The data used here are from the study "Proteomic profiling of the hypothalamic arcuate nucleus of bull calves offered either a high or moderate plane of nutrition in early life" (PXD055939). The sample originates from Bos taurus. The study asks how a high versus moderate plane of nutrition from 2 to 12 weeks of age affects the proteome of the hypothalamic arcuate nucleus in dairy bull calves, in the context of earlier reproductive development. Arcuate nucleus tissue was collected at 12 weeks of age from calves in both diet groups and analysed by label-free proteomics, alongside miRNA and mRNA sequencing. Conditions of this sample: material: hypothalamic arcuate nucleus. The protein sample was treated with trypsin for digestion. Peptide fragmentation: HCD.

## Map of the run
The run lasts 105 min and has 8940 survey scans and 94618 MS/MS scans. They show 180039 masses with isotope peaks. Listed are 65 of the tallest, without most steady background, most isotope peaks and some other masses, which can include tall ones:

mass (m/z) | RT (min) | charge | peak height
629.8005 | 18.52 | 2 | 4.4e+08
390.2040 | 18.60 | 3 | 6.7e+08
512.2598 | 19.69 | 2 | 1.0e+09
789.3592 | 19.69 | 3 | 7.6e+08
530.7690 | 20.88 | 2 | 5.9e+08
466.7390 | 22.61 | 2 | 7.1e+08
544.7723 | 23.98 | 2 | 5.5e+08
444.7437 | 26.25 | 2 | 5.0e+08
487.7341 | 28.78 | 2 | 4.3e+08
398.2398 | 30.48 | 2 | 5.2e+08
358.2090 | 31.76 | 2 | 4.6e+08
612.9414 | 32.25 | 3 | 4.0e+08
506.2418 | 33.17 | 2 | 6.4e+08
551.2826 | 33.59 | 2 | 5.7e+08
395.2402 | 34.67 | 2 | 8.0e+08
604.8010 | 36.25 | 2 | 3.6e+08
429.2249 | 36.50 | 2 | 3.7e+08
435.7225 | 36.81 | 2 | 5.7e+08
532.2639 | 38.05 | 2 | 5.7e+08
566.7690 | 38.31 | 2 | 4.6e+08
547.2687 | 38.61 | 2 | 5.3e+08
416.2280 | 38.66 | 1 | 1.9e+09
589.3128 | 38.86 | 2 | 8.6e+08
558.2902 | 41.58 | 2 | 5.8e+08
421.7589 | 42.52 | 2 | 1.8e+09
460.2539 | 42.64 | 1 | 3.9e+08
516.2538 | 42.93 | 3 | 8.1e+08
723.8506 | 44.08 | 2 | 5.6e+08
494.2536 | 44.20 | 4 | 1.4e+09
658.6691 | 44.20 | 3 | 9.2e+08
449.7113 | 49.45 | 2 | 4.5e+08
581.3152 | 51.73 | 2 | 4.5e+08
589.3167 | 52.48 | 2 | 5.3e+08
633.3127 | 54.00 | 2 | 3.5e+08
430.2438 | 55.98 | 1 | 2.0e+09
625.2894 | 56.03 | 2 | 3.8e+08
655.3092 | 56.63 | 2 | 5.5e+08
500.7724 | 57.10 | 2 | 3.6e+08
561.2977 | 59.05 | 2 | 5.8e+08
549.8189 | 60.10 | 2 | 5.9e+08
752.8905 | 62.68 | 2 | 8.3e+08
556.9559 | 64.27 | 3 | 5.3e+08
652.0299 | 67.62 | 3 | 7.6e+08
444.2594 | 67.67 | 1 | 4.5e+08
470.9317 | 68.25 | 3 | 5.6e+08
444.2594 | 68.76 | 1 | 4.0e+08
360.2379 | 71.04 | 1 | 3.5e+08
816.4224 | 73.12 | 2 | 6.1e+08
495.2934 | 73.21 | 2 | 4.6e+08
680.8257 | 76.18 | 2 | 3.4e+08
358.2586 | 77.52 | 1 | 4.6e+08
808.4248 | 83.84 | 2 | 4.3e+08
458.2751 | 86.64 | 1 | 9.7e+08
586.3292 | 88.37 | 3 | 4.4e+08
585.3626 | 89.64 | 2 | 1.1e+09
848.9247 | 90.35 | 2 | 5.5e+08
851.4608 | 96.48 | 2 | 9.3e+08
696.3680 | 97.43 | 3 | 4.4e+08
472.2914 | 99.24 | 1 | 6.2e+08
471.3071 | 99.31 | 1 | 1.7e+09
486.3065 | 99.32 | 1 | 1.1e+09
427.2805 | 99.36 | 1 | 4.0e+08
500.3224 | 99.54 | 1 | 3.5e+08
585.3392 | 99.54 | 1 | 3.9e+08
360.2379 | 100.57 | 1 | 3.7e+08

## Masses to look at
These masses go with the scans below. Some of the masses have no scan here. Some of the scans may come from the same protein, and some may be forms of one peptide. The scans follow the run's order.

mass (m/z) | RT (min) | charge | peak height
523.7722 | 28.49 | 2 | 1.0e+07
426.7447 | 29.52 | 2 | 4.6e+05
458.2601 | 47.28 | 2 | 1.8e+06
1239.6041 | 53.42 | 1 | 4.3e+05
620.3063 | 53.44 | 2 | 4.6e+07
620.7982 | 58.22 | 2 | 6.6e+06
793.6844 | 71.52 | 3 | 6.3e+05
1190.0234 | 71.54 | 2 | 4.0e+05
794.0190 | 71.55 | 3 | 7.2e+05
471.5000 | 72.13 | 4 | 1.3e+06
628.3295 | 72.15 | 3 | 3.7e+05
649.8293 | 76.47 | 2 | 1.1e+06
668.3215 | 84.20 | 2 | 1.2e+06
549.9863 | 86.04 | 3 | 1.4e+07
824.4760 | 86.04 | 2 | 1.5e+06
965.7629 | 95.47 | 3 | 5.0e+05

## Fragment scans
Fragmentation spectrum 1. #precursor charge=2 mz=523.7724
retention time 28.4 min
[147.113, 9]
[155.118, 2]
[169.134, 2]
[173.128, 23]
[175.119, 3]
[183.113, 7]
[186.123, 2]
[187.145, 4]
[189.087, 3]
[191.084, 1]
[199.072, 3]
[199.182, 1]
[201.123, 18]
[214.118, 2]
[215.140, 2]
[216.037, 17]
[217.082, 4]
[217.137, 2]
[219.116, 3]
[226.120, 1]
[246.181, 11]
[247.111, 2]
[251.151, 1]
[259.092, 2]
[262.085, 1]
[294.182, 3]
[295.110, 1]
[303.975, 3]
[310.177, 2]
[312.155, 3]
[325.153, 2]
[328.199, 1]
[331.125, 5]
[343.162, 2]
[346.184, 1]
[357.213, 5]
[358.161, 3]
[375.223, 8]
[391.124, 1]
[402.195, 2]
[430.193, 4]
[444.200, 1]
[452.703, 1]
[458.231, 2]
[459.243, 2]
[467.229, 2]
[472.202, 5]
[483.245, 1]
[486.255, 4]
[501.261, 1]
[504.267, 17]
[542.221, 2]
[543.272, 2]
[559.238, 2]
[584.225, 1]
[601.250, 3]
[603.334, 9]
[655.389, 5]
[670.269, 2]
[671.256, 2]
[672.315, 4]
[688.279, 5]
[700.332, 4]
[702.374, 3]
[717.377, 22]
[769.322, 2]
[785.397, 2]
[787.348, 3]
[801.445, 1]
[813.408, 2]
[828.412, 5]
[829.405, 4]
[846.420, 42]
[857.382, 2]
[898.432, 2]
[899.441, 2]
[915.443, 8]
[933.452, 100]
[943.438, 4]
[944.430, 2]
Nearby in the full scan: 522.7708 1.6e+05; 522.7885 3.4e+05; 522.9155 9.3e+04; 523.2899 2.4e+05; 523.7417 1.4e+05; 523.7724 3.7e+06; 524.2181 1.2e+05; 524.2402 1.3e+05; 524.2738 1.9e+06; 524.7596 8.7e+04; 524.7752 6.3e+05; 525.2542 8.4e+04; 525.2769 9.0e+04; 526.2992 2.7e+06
Peptide: ISENVEEVK (prob. 0.99)
Source protein: Syntaxin-1A (STX1A, P32850)
Annotation: 933.452 y8, 846.420 y7, 173.128 a2, 717.377 y6, 201.123 b2, 504.267 y4, 246.181 y2, 603.334 y5, 147.113 y1, 375.223 y3, 915.443 y8-H2O, 183.113 b2-H2O, 828.412 y7-H2O, 472.202 ENVE internal, 357.213 y3-H2O, 331.125 SEN internal, 486.255 y4-H2O, 217.082 SE internal, 672.315 b6, 430.193 SENV internal, 312.155 b3-H2O, 189.087 SE-CO internal, 358.161 VEE internal, 199.072 SE-H2O internal, 343.162 ENV internal, 214.118 NV internal, 186.123 NV-CO internal, 259.092 EE internal, 467.229 y8++, 543.272 b5

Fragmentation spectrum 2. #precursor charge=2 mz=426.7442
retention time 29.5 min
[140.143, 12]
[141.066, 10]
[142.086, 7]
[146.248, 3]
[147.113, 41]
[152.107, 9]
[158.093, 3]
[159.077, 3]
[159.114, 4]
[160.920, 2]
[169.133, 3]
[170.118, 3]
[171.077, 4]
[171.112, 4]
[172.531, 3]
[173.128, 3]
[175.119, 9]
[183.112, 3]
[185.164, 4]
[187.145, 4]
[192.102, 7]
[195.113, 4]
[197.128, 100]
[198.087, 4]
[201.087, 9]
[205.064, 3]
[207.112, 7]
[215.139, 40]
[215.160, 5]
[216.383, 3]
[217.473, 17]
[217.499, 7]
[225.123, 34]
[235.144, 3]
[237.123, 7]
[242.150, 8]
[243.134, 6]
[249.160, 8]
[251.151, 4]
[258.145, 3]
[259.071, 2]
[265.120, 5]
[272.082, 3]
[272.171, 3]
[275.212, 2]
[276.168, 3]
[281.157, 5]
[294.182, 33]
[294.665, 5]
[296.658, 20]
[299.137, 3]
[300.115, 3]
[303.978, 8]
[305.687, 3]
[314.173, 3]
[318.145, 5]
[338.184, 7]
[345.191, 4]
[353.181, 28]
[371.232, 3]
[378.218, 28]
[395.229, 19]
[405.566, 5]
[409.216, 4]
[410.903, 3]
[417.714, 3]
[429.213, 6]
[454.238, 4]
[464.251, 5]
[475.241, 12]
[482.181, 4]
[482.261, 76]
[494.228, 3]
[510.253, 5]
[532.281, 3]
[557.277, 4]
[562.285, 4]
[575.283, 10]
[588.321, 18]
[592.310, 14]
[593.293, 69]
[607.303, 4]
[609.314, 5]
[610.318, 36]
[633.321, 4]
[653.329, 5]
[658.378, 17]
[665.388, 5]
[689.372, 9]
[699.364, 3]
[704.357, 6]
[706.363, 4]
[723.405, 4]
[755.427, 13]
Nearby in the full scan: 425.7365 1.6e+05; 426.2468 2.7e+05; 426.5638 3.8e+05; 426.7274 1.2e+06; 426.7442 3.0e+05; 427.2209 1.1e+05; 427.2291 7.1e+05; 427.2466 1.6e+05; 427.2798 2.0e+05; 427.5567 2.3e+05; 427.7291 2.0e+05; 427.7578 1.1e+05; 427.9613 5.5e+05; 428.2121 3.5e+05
Peptide: PPPSDIVK (prob. 0.30); something unlisted (prob. 0.70)
Source protein: Engulfment and cell motility protein 2 (ELMO2, A4FUD6), if the peptide is right
Annotation: 147.113 y1, 378.218 y7++, 658.378 y6, 755.427 y7, 607.303 b6, 706.363 b7, 195.113 b2, 494.228 b5
Likely interfering peptide: ELQSTFK, charge 2, m/z 426.73; its peaks: 243.134 b2, 294.182 y2, 395.229 y3, 482.261 y4, 610.318 y5, 723.405 y6

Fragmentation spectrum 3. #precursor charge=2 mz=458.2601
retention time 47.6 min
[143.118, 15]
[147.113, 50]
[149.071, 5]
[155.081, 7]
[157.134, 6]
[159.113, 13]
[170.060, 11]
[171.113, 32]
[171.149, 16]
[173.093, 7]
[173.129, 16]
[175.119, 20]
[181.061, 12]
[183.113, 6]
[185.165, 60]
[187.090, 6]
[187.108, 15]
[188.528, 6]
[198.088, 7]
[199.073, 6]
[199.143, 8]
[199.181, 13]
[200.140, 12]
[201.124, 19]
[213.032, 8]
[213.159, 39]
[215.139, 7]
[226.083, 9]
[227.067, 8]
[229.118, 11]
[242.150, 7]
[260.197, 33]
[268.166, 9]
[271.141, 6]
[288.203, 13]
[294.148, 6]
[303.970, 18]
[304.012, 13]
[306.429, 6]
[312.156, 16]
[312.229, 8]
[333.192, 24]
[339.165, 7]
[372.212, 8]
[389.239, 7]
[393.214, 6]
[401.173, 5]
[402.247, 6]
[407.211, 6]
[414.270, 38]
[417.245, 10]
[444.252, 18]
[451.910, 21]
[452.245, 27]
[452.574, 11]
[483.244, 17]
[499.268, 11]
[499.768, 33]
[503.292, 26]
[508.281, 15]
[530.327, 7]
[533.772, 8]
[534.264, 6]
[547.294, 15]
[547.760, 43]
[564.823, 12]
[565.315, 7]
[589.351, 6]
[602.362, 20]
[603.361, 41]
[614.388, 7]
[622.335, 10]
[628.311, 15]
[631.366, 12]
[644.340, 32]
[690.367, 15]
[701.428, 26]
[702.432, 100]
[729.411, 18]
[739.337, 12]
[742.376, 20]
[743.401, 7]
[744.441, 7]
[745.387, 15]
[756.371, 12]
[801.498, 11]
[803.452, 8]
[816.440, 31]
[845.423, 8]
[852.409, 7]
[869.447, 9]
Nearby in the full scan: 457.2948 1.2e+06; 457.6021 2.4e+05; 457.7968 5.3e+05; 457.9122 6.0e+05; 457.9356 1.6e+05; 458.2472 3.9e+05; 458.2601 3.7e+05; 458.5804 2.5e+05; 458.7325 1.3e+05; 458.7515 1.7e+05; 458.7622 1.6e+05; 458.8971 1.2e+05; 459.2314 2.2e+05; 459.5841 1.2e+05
Peptide: VSDSIPGLK (prob. 0.90)
Source protein: Monocarboxylate transporter 8 (SLC16A2, F1MM56)
Annotation: 147.113 y1, 414.270 y4, 260.197 y2, 816.440 y8, 729.411 y7, 187.108 b2, 159.113 a2, 614.388 y6

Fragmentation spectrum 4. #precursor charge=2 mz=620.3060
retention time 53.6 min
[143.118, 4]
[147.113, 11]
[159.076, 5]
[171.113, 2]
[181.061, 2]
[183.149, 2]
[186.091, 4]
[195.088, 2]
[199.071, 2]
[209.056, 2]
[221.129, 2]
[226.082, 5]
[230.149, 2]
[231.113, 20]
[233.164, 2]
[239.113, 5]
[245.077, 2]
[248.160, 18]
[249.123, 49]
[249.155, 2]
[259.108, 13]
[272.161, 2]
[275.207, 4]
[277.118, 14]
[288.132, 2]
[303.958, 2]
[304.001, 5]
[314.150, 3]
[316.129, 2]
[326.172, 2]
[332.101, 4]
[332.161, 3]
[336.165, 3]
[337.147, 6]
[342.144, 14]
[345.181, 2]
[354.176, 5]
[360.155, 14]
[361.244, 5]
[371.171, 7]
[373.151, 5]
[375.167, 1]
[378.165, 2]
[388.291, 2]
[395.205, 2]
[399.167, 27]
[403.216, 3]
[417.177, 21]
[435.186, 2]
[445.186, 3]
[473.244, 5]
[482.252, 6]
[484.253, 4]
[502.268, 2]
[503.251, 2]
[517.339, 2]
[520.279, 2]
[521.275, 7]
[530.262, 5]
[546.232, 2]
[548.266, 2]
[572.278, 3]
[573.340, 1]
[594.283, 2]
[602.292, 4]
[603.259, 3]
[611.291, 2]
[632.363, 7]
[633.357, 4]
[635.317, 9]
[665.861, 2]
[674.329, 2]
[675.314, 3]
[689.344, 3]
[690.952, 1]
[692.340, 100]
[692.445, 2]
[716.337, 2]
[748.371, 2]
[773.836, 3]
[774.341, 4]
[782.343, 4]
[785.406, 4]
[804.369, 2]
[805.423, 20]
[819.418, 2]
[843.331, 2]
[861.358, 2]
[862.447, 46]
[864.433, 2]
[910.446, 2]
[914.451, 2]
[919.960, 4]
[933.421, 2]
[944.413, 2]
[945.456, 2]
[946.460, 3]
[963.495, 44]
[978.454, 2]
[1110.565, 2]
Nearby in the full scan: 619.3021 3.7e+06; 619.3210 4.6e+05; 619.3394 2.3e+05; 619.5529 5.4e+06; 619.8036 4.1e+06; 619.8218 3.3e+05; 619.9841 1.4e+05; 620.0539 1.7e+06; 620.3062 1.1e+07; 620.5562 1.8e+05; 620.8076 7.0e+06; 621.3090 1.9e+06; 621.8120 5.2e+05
Peptide: EFTGLGNC(cam)ITK (prob. 0.99)
Source protein: ADP/ATP translocase 1 (SLC25A4, P02722)
Annotation: 692.340 y6, 249.123 a2, 862.447 y8, 963.495 y9, 417.177 b4-H2O, 805.423 y7, 248.160 y2, 360.155 b3-H2O, 277.118 b2, 259.108 b2-H2O, 147.113 y1, 635.317 y5, 521.275 y4, 482.252 y9++, 361.244 y3, 473.244 y9-H2O++, 159.076 TG internal, 530.262 b5-H2O, 332.101 GNC(cam) internal, 143.118 GL-CO internal, 675.314 y6-NH3, 403.216 y7++, 946.460 y9-NH3, 445.186 LGNC(cam) internal, 674.329 y6-H2O, 272.161 TGL internal, 435.186 b4, 1110.565 y10, 861.358 b8-H2O, 171.113 GL internal, 230.149 y2-H2O, 520.279 a5, 378.165 b3, 548.266 b5, 375.167 C(cam)IT internal

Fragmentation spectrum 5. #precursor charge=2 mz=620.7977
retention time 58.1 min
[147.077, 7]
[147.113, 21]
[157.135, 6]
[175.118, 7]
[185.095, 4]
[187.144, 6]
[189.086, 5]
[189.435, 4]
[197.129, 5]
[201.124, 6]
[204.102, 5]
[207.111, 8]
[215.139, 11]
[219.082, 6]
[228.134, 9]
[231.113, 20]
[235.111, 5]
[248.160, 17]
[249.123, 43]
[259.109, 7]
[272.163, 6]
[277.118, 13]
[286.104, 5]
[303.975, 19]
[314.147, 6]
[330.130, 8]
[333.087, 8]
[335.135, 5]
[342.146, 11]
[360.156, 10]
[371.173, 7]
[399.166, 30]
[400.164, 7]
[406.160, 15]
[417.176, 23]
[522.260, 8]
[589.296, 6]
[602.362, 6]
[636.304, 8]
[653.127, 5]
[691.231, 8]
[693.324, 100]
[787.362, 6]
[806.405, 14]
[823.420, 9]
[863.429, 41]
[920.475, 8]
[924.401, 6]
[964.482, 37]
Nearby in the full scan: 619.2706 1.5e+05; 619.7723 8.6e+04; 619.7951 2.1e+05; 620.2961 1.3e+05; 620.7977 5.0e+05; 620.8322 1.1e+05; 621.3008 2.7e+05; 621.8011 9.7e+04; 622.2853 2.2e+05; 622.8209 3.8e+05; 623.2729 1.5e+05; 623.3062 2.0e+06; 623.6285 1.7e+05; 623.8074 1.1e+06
Against scan 4, the neutral mass is about 0.98 Da heavier. The peaks in common include scan 4's b2, y1 and y2. Moved by the same mass: scan 4's y5 to 636.304, y6 to 693.324, y7 to 806.405, y8 to 863.429, y9 to 964.482.
Peptide: EFTGLGN(deam)C(cam)ITK (prob. 0.75); something unlisted (prob. 0.25)
Source protein: ADP/ATP translocase 1 (SLC25A4, P02722), if the peptide is right
Annotation: 693.324 y6, 249.123 a2, 863.429 y8, 964.482 y9, 417.176 b4-H2O, 147.113 y1, 248.160 y2, 806.405 y7, 277.118 b2, 215.139 IT internal, 360.156 b3-H2O, 228.134 GLG internal, 333.087 GN(deam)C(cam) internal, 636.304 y5, 259.109 b2-H2O, 187.144 IT-CO internal, 272.163 TGL internal, 197.129 IT-H2O internal

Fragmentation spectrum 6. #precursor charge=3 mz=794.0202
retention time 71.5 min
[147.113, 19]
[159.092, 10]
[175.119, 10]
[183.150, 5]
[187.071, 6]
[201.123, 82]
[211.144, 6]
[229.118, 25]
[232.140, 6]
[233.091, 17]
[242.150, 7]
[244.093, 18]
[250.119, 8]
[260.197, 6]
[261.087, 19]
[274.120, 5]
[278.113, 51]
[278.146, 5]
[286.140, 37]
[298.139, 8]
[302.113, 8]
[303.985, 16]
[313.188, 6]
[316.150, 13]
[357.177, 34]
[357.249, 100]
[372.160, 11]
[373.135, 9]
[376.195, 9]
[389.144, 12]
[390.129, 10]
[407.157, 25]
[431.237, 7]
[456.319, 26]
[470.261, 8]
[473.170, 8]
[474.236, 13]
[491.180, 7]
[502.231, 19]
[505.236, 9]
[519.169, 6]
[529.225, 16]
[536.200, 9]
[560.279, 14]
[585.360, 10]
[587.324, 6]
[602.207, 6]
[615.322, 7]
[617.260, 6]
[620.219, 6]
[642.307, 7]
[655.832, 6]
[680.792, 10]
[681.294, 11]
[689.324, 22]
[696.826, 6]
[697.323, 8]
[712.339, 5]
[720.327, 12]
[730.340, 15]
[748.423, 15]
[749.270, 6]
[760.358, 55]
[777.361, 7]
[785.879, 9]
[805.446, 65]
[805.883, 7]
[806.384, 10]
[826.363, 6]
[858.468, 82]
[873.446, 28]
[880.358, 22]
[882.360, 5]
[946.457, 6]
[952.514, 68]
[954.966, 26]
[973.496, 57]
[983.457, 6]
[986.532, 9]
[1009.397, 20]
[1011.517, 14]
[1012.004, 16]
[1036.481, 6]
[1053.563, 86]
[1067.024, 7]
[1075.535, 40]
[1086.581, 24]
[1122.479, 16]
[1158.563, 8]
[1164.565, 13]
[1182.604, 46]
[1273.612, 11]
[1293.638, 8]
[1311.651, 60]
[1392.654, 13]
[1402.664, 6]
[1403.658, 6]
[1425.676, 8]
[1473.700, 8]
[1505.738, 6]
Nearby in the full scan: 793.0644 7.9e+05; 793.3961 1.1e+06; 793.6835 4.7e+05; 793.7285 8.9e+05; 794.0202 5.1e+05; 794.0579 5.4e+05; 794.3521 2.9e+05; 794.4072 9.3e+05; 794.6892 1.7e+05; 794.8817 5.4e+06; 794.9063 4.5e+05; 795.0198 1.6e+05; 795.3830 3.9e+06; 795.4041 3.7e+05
Peptide: GEQDVISDGEQVLEC(cam)SQEGSGR as its M+1 isotope (prob. 0.90)
Source protein: ATP-dependent (S)-NAD(P)H-hydrate dehydratase (NAXD, E1BNQ4)
Annotation: 880.358 y8, 1009.397 y9, 1122.479 y10, 529.225 b5, 720.327 y7, 175.119 y1, 505.236 y5, 376.195 y4, 642.307 b6, 232.140 y2, 187.071 b2, 826.363 b8-H2O

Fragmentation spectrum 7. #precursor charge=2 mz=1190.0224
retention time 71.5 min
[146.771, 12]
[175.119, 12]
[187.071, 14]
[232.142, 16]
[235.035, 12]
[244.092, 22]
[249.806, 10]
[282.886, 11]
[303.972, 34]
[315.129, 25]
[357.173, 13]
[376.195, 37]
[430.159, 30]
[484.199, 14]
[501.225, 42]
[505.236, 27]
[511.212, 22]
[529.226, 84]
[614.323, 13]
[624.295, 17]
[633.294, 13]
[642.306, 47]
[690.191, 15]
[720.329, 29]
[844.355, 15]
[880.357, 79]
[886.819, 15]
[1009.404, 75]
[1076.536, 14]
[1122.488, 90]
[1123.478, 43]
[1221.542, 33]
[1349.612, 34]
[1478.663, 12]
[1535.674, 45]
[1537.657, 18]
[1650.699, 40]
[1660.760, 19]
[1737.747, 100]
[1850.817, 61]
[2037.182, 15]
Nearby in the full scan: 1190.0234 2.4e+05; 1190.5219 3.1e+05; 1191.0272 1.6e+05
Peptide: GEQDVISDGEQVLEC(cam)SQEGSGR (prob. 0.99)
Source protein: ATP-dependent (S)-NAD(P)H-hydrate dehydratase (NAXD, E1BNQ4)
Annotation: 1737.747 y16, 1122.488 y10, 529.226 b5, 880.357 y8, 1009.404 y9, 1850.817 y17, 642.306 b6, 1535.674 y14, 1650.699 y15, 376.195 y4, 1349.612 y12, 1221.542 y11, 430.159 b4, 720.329 y7, 505.236 y5, 315.129 b3, 511.212 b5-H2O, 244.092 QD internal, 624.295 b6-H2O, 232.142 y2, 844.355 b8, 187.071 b2, 633.294 y6, 175.119 y1, 1478.663 y13

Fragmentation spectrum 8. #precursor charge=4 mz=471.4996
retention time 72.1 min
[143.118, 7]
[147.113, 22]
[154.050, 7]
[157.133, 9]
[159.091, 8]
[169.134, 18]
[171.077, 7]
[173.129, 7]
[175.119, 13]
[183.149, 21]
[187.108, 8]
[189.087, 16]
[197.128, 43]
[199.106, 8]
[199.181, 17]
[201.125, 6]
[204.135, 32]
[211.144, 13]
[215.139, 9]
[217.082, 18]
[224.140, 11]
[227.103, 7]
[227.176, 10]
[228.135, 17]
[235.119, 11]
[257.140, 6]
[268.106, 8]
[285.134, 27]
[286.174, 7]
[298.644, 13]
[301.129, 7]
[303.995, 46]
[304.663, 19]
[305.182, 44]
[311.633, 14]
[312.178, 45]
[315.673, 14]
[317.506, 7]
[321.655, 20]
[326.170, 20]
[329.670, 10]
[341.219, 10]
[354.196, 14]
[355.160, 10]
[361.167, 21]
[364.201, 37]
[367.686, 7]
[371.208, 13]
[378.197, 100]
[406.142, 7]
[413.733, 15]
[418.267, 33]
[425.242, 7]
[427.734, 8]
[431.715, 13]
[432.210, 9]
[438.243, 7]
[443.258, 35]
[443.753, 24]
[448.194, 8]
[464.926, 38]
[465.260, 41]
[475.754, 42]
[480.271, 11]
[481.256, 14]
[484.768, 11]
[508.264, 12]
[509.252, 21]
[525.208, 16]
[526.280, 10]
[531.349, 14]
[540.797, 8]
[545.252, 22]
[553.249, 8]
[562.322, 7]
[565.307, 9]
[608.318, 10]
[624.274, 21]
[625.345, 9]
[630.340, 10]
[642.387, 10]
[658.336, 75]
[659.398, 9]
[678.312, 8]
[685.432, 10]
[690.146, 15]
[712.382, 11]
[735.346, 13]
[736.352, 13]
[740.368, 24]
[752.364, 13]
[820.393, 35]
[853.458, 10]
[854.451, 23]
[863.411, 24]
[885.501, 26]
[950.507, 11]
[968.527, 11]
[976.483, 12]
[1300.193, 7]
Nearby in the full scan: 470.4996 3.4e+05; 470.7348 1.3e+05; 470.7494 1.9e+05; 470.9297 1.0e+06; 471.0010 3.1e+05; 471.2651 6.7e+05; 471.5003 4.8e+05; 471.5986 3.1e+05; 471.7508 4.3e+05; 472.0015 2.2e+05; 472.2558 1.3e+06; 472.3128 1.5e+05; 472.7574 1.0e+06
Peptide: GSQHDVPVIPLDVVDHR (prob. 0.99)
Source protein: Caspase-6 (CASP6, Q3T0P5)
Annotation: 312.178 y2, 475.754 y8++, 820.393 b8, 740.368 y6, 361.167 b7++, 509.252 y4-NH3, 624.274 b6, 304.663 y5-NH3++, 525.208 b5, 175.119 y1, 508.264 y4-H2O, 950.507 y8, 853.458 y7, 608.318 y5-NH3, 625.345 y5, 317.506 y8+++
Likely interfering peptide: QLFHPEQLITGK, charge 3, m/z 470.93; its peaks: 147.113 y1, 204.135 y2, 305.182 y3, 418.267 y4, 526.280 b4, 531.349 y5, 885.501 y8

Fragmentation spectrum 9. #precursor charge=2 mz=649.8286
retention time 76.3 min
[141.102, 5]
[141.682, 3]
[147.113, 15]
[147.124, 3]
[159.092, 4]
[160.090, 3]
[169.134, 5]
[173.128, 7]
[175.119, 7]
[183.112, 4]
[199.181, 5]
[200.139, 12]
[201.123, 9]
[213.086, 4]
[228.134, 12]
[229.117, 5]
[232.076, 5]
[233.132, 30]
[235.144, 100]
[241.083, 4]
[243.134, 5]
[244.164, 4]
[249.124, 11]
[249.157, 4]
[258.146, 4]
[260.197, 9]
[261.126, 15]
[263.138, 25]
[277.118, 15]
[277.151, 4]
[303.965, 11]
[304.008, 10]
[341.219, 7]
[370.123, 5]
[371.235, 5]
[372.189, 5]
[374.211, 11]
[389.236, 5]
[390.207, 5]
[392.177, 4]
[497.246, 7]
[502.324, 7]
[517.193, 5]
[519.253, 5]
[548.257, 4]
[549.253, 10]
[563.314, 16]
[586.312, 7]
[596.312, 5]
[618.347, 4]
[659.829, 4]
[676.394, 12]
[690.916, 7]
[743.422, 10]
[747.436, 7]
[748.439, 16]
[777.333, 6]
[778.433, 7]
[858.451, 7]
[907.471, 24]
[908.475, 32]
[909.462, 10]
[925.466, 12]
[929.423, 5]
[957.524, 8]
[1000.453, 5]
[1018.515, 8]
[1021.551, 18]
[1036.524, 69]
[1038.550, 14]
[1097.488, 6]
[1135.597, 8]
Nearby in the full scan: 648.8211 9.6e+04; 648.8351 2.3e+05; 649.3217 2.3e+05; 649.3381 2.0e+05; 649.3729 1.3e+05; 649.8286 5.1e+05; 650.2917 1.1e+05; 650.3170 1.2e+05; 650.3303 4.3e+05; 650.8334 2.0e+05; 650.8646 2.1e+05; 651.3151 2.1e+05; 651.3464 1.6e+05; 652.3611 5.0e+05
Peptide: YVEEEFLEIK (prob. 0.99)
Source protein: Monocarboxylate transporter 8 (SLC16A2, F1MM56)
Annotation: 235.144 a2, 1036.524 y8, 263.138 b2, 907.471 y7, 147.113 y1, 260.197 y2, 1135.597 y9, 1018.515 y8-H2O, 778.433 y6, 502.324 y4, 371.235 y3-H2O, 389.236 y3, 392.177 b3

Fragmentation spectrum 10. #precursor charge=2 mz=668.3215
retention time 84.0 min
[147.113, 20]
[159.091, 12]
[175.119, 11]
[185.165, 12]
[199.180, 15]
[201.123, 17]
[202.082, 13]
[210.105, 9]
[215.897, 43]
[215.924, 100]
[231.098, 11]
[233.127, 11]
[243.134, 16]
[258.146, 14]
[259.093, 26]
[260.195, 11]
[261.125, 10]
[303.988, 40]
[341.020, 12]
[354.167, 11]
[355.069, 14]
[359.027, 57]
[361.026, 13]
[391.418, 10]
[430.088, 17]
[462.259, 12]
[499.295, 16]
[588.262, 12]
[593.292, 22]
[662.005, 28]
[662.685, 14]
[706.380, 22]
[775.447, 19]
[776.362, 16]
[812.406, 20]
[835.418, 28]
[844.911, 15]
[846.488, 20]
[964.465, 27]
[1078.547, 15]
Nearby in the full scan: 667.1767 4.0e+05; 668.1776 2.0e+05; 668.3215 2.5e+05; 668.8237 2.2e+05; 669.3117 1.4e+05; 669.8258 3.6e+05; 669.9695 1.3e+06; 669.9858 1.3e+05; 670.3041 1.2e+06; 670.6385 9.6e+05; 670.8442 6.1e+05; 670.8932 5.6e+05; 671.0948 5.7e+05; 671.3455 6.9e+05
Peptide: EELEELMSDIK (prob. 0.99)
Source protein: Syntaxin-1A (STX1A, P32850)
Annotation: 835.418 y7, 964.465 y8, 259.093 b2, 593.292 y5, 706.380 y6, 147.113 y1, 462.259 y4, 260.195 y2, 354.167 b3-H2O, 231.098 a2

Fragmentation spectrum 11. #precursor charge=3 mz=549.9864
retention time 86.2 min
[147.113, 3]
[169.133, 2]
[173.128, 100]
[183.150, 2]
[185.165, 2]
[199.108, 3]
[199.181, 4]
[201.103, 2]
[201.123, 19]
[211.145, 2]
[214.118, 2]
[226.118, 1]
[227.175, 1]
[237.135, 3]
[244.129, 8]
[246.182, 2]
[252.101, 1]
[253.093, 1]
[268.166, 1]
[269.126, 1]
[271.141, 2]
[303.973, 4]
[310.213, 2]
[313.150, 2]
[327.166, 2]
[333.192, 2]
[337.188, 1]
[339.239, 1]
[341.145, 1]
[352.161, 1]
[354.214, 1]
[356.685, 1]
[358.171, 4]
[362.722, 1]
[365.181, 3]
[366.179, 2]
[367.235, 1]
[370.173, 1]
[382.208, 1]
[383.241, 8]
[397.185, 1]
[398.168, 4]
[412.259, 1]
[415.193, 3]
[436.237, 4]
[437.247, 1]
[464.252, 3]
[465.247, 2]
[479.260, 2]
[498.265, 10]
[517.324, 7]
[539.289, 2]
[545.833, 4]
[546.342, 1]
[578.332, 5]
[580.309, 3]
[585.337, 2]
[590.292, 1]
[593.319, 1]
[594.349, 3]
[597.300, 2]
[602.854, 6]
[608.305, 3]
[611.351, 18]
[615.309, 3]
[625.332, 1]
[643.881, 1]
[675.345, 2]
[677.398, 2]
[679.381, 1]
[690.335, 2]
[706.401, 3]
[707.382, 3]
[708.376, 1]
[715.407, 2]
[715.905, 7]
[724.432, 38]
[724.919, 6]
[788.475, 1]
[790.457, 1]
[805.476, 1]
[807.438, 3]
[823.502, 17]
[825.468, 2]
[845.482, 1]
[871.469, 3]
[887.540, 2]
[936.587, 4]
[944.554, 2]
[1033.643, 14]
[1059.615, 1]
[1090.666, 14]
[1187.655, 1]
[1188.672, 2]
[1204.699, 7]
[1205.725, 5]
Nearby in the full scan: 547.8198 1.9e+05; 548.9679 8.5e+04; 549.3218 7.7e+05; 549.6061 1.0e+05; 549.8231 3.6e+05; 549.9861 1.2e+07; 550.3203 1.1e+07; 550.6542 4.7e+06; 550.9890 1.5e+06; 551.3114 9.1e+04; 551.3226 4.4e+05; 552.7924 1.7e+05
Peptide: TVSGVNGPLVILDHVK (prob. 0.99)
Source protein: V-type proton ATPase subunit B, brain isoform (ATP6V1B2, P31408)
Annotation: 173.128 a2, 724.432 y6, 201.123 b2, 611.351 y5, 823.502 y7, 1090.666 y10, 1033.643 y9, 498.265 y4, 383.241 y3, 244.129 VSG internal, 715.905 y14-NH3++, 517.324 y9++, 1204.699 y11, 602.854 y11++, 545.833 y10++, 358.171 SGVN internal, 936.587 y8, 199.181 IL-CO internal, 594.349 y11-NH3++, 807.438 b9-H2O, 147.113 y1, 615.309 b7, 237.135 HV internal, 366.179 LDH internal, 214.118 VN internal, 465.247 LDHV internal, 715.407 y14-H2O++, 183.150 PL-CO internal, 310.213 PLV internal, 246.182 y2, 327.166 b4-H2O, 597.300 b7-H2O, 479.260 ILDH internal, 271.141 GVN internal, 211.145 PL internal, 362.722 y6++, 269.126 NGP internal, 268.166 GPL internal, 226.118 VSG-H2O internal, 382.208 NGPL internal, 352.161 DHV internal, 227.175 IL internal, 367.235 GPLV internal, 643.881 y12-NH3++, 354.214 y6-NH3++, 412.259 y7++, 253.093 DH internal

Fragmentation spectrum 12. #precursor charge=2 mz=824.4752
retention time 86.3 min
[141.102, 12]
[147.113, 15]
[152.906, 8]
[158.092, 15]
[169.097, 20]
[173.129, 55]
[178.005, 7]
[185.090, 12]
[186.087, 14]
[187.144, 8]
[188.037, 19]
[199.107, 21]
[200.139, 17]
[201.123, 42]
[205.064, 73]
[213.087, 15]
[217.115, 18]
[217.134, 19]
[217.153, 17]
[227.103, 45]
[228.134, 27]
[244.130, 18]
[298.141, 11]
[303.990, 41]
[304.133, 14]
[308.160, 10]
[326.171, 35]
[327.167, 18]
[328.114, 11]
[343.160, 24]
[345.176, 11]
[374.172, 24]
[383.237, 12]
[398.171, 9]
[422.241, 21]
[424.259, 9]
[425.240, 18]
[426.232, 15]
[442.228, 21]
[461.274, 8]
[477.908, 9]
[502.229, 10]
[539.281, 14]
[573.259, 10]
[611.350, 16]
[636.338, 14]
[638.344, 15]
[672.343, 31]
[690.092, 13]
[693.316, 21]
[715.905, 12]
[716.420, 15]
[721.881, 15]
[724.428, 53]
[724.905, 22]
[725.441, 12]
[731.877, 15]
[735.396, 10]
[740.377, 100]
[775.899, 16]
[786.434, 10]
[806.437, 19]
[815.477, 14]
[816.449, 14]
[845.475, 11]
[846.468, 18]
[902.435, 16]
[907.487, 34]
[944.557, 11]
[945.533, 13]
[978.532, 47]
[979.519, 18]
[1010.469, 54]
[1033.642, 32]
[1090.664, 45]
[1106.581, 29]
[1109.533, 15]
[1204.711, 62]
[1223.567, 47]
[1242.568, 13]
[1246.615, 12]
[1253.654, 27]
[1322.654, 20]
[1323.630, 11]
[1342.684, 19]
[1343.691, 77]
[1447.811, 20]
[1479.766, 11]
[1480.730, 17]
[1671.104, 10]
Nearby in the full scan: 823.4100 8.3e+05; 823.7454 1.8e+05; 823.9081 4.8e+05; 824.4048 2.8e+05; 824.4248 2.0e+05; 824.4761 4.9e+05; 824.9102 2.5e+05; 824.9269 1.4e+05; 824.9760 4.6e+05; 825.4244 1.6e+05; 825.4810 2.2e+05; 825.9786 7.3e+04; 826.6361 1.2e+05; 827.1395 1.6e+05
Same neutral mass as scan 11, at another charge and at about the same time. The peaks in common include that scan's b2, y1, y3, y5, y6, y9, y10 and y11.
Peptide: TVSGVNGPLVILDHVK (prob. 0.99)
Source protein: V-type proton ATPase subunit B, brain isoform (ATP6V1B2, P31408)
Annotation: 1204.711 y11, 173.129 a2, 724.428 y6, 1090.664 y10, 201.123 b2, 907.487 b10-NH3, 1033.642 y9, 1447.811 y14, 327.167 b4-H2O, 244.130 VSG internal, 611.350 y5, 147.113 y1, 426.232 b5-H2O, 815.477 prec-H2O++, 383.237 y3, 715.905 y14-NH3++, 345.176 b4
Likely interfering peptide: GM(ox)VPDDAVEALAGSLGK, charge 2, m/z 823.41; its peaks: 205.064 b2, 304.133 b3, 845.475 y9, 1242.568 b13, 1342.684 y14

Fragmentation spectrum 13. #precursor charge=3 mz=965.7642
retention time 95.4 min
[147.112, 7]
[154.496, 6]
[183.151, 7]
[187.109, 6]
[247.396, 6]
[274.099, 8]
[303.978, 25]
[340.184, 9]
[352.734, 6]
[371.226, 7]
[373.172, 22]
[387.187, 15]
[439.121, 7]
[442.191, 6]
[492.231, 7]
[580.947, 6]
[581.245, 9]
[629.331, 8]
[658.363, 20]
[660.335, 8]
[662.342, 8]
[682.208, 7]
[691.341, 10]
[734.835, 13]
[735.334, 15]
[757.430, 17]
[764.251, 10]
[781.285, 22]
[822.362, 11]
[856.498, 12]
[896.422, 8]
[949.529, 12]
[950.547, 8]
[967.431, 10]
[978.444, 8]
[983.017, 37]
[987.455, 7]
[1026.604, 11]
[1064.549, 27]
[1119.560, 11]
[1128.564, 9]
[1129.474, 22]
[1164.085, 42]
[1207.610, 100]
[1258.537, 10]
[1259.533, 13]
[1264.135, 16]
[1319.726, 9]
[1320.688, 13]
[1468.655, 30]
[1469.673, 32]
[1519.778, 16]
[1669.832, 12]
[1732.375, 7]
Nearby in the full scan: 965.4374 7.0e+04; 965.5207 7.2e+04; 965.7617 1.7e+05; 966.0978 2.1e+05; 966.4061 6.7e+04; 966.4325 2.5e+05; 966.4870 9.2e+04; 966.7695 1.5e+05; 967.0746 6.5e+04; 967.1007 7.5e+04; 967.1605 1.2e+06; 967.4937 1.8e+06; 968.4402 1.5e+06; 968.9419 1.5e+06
Peptide: C(cam)DYENVPTTVFTPLEYGSC(cam)GLSEEK (prob. 0.90)
Source protein: Thioredoxin reductase 1, cytoplasmic (TXNRD1, O62768)
Annotation: 1468.655 y13, 1129.474 y10, 781.285 b6, 387.187 y3-H2O, 735.334 y13++ M+1, 734.835 y13++, 1259.533 y11 M+1, 822.362 y7, 764.251 b6-NH3, 1258.537 y11, 340.184 PLE internal, 662.342 y6, 147.112 y1, 682.208 b5, 439.121 b3, 492.231 y4

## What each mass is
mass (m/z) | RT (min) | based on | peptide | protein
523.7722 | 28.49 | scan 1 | ISENVEEVK | STX1A
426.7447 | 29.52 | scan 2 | PPPSDIVK (only a guess) | ELMO2, if the peptide is right
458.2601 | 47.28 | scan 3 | VSDSIPGLK | SLC16A2
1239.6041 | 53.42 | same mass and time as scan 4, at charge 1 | EFTGLGNC(cam)ITK | SLC25A4
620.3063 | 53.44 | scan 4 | EFTGLGNC(cam)ITK | SLC25A4
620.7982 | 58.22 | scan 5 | EFTGLGN(deam)C(cam)ITK (uncertain) | SLC25A4, if the peptide is right
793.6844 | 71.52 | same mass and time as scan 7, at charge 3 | GEQDVISDGEQVLEC(cam)SQEGSGR | NAXD
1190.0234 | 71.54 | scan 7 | GEQDVISDGEQVLEC(cam)SQEGSGR | NAXD
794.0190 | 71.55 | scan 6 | GEQDVISDGEQVLEC(cam)SQEGSGR as its M+1 isotope | NAXD
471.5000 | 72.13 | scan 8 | GSQHDVPVIPLDVVDHR | CASP6
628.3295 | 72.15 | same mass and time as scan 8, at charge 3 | GSQHDVPVIPLDVVDHR | CASP6
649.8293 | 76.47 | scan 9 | YVEEEFLEIK | SLC16A2
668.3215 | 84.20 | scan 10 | EELEELMSDIK | STX1A
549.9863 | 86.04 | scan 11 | TVSGVNGPLVILDHVK | ATP6V1B2
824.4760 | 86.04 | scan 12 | TVSGVNGPLVILDHVK | ATP6V1B2
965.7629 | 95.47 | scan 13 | C(cam)DYENVPTTVFTPLEYGSC(cam)GLSEEK | TXNRD1

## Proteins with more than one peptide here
- Scans 1 and 10: 2 peptides of Syntaxin-1A (STX1A, P32850). These scans cover residues 47-55 and 73-83 of its 288 residues.
- Scans 3 and 9: 2 peptides of Monocarboxylate transporter 8 (SLC16A2, F1MM56). These scans cover residues 410-419 and 442-450 of its 604 residues.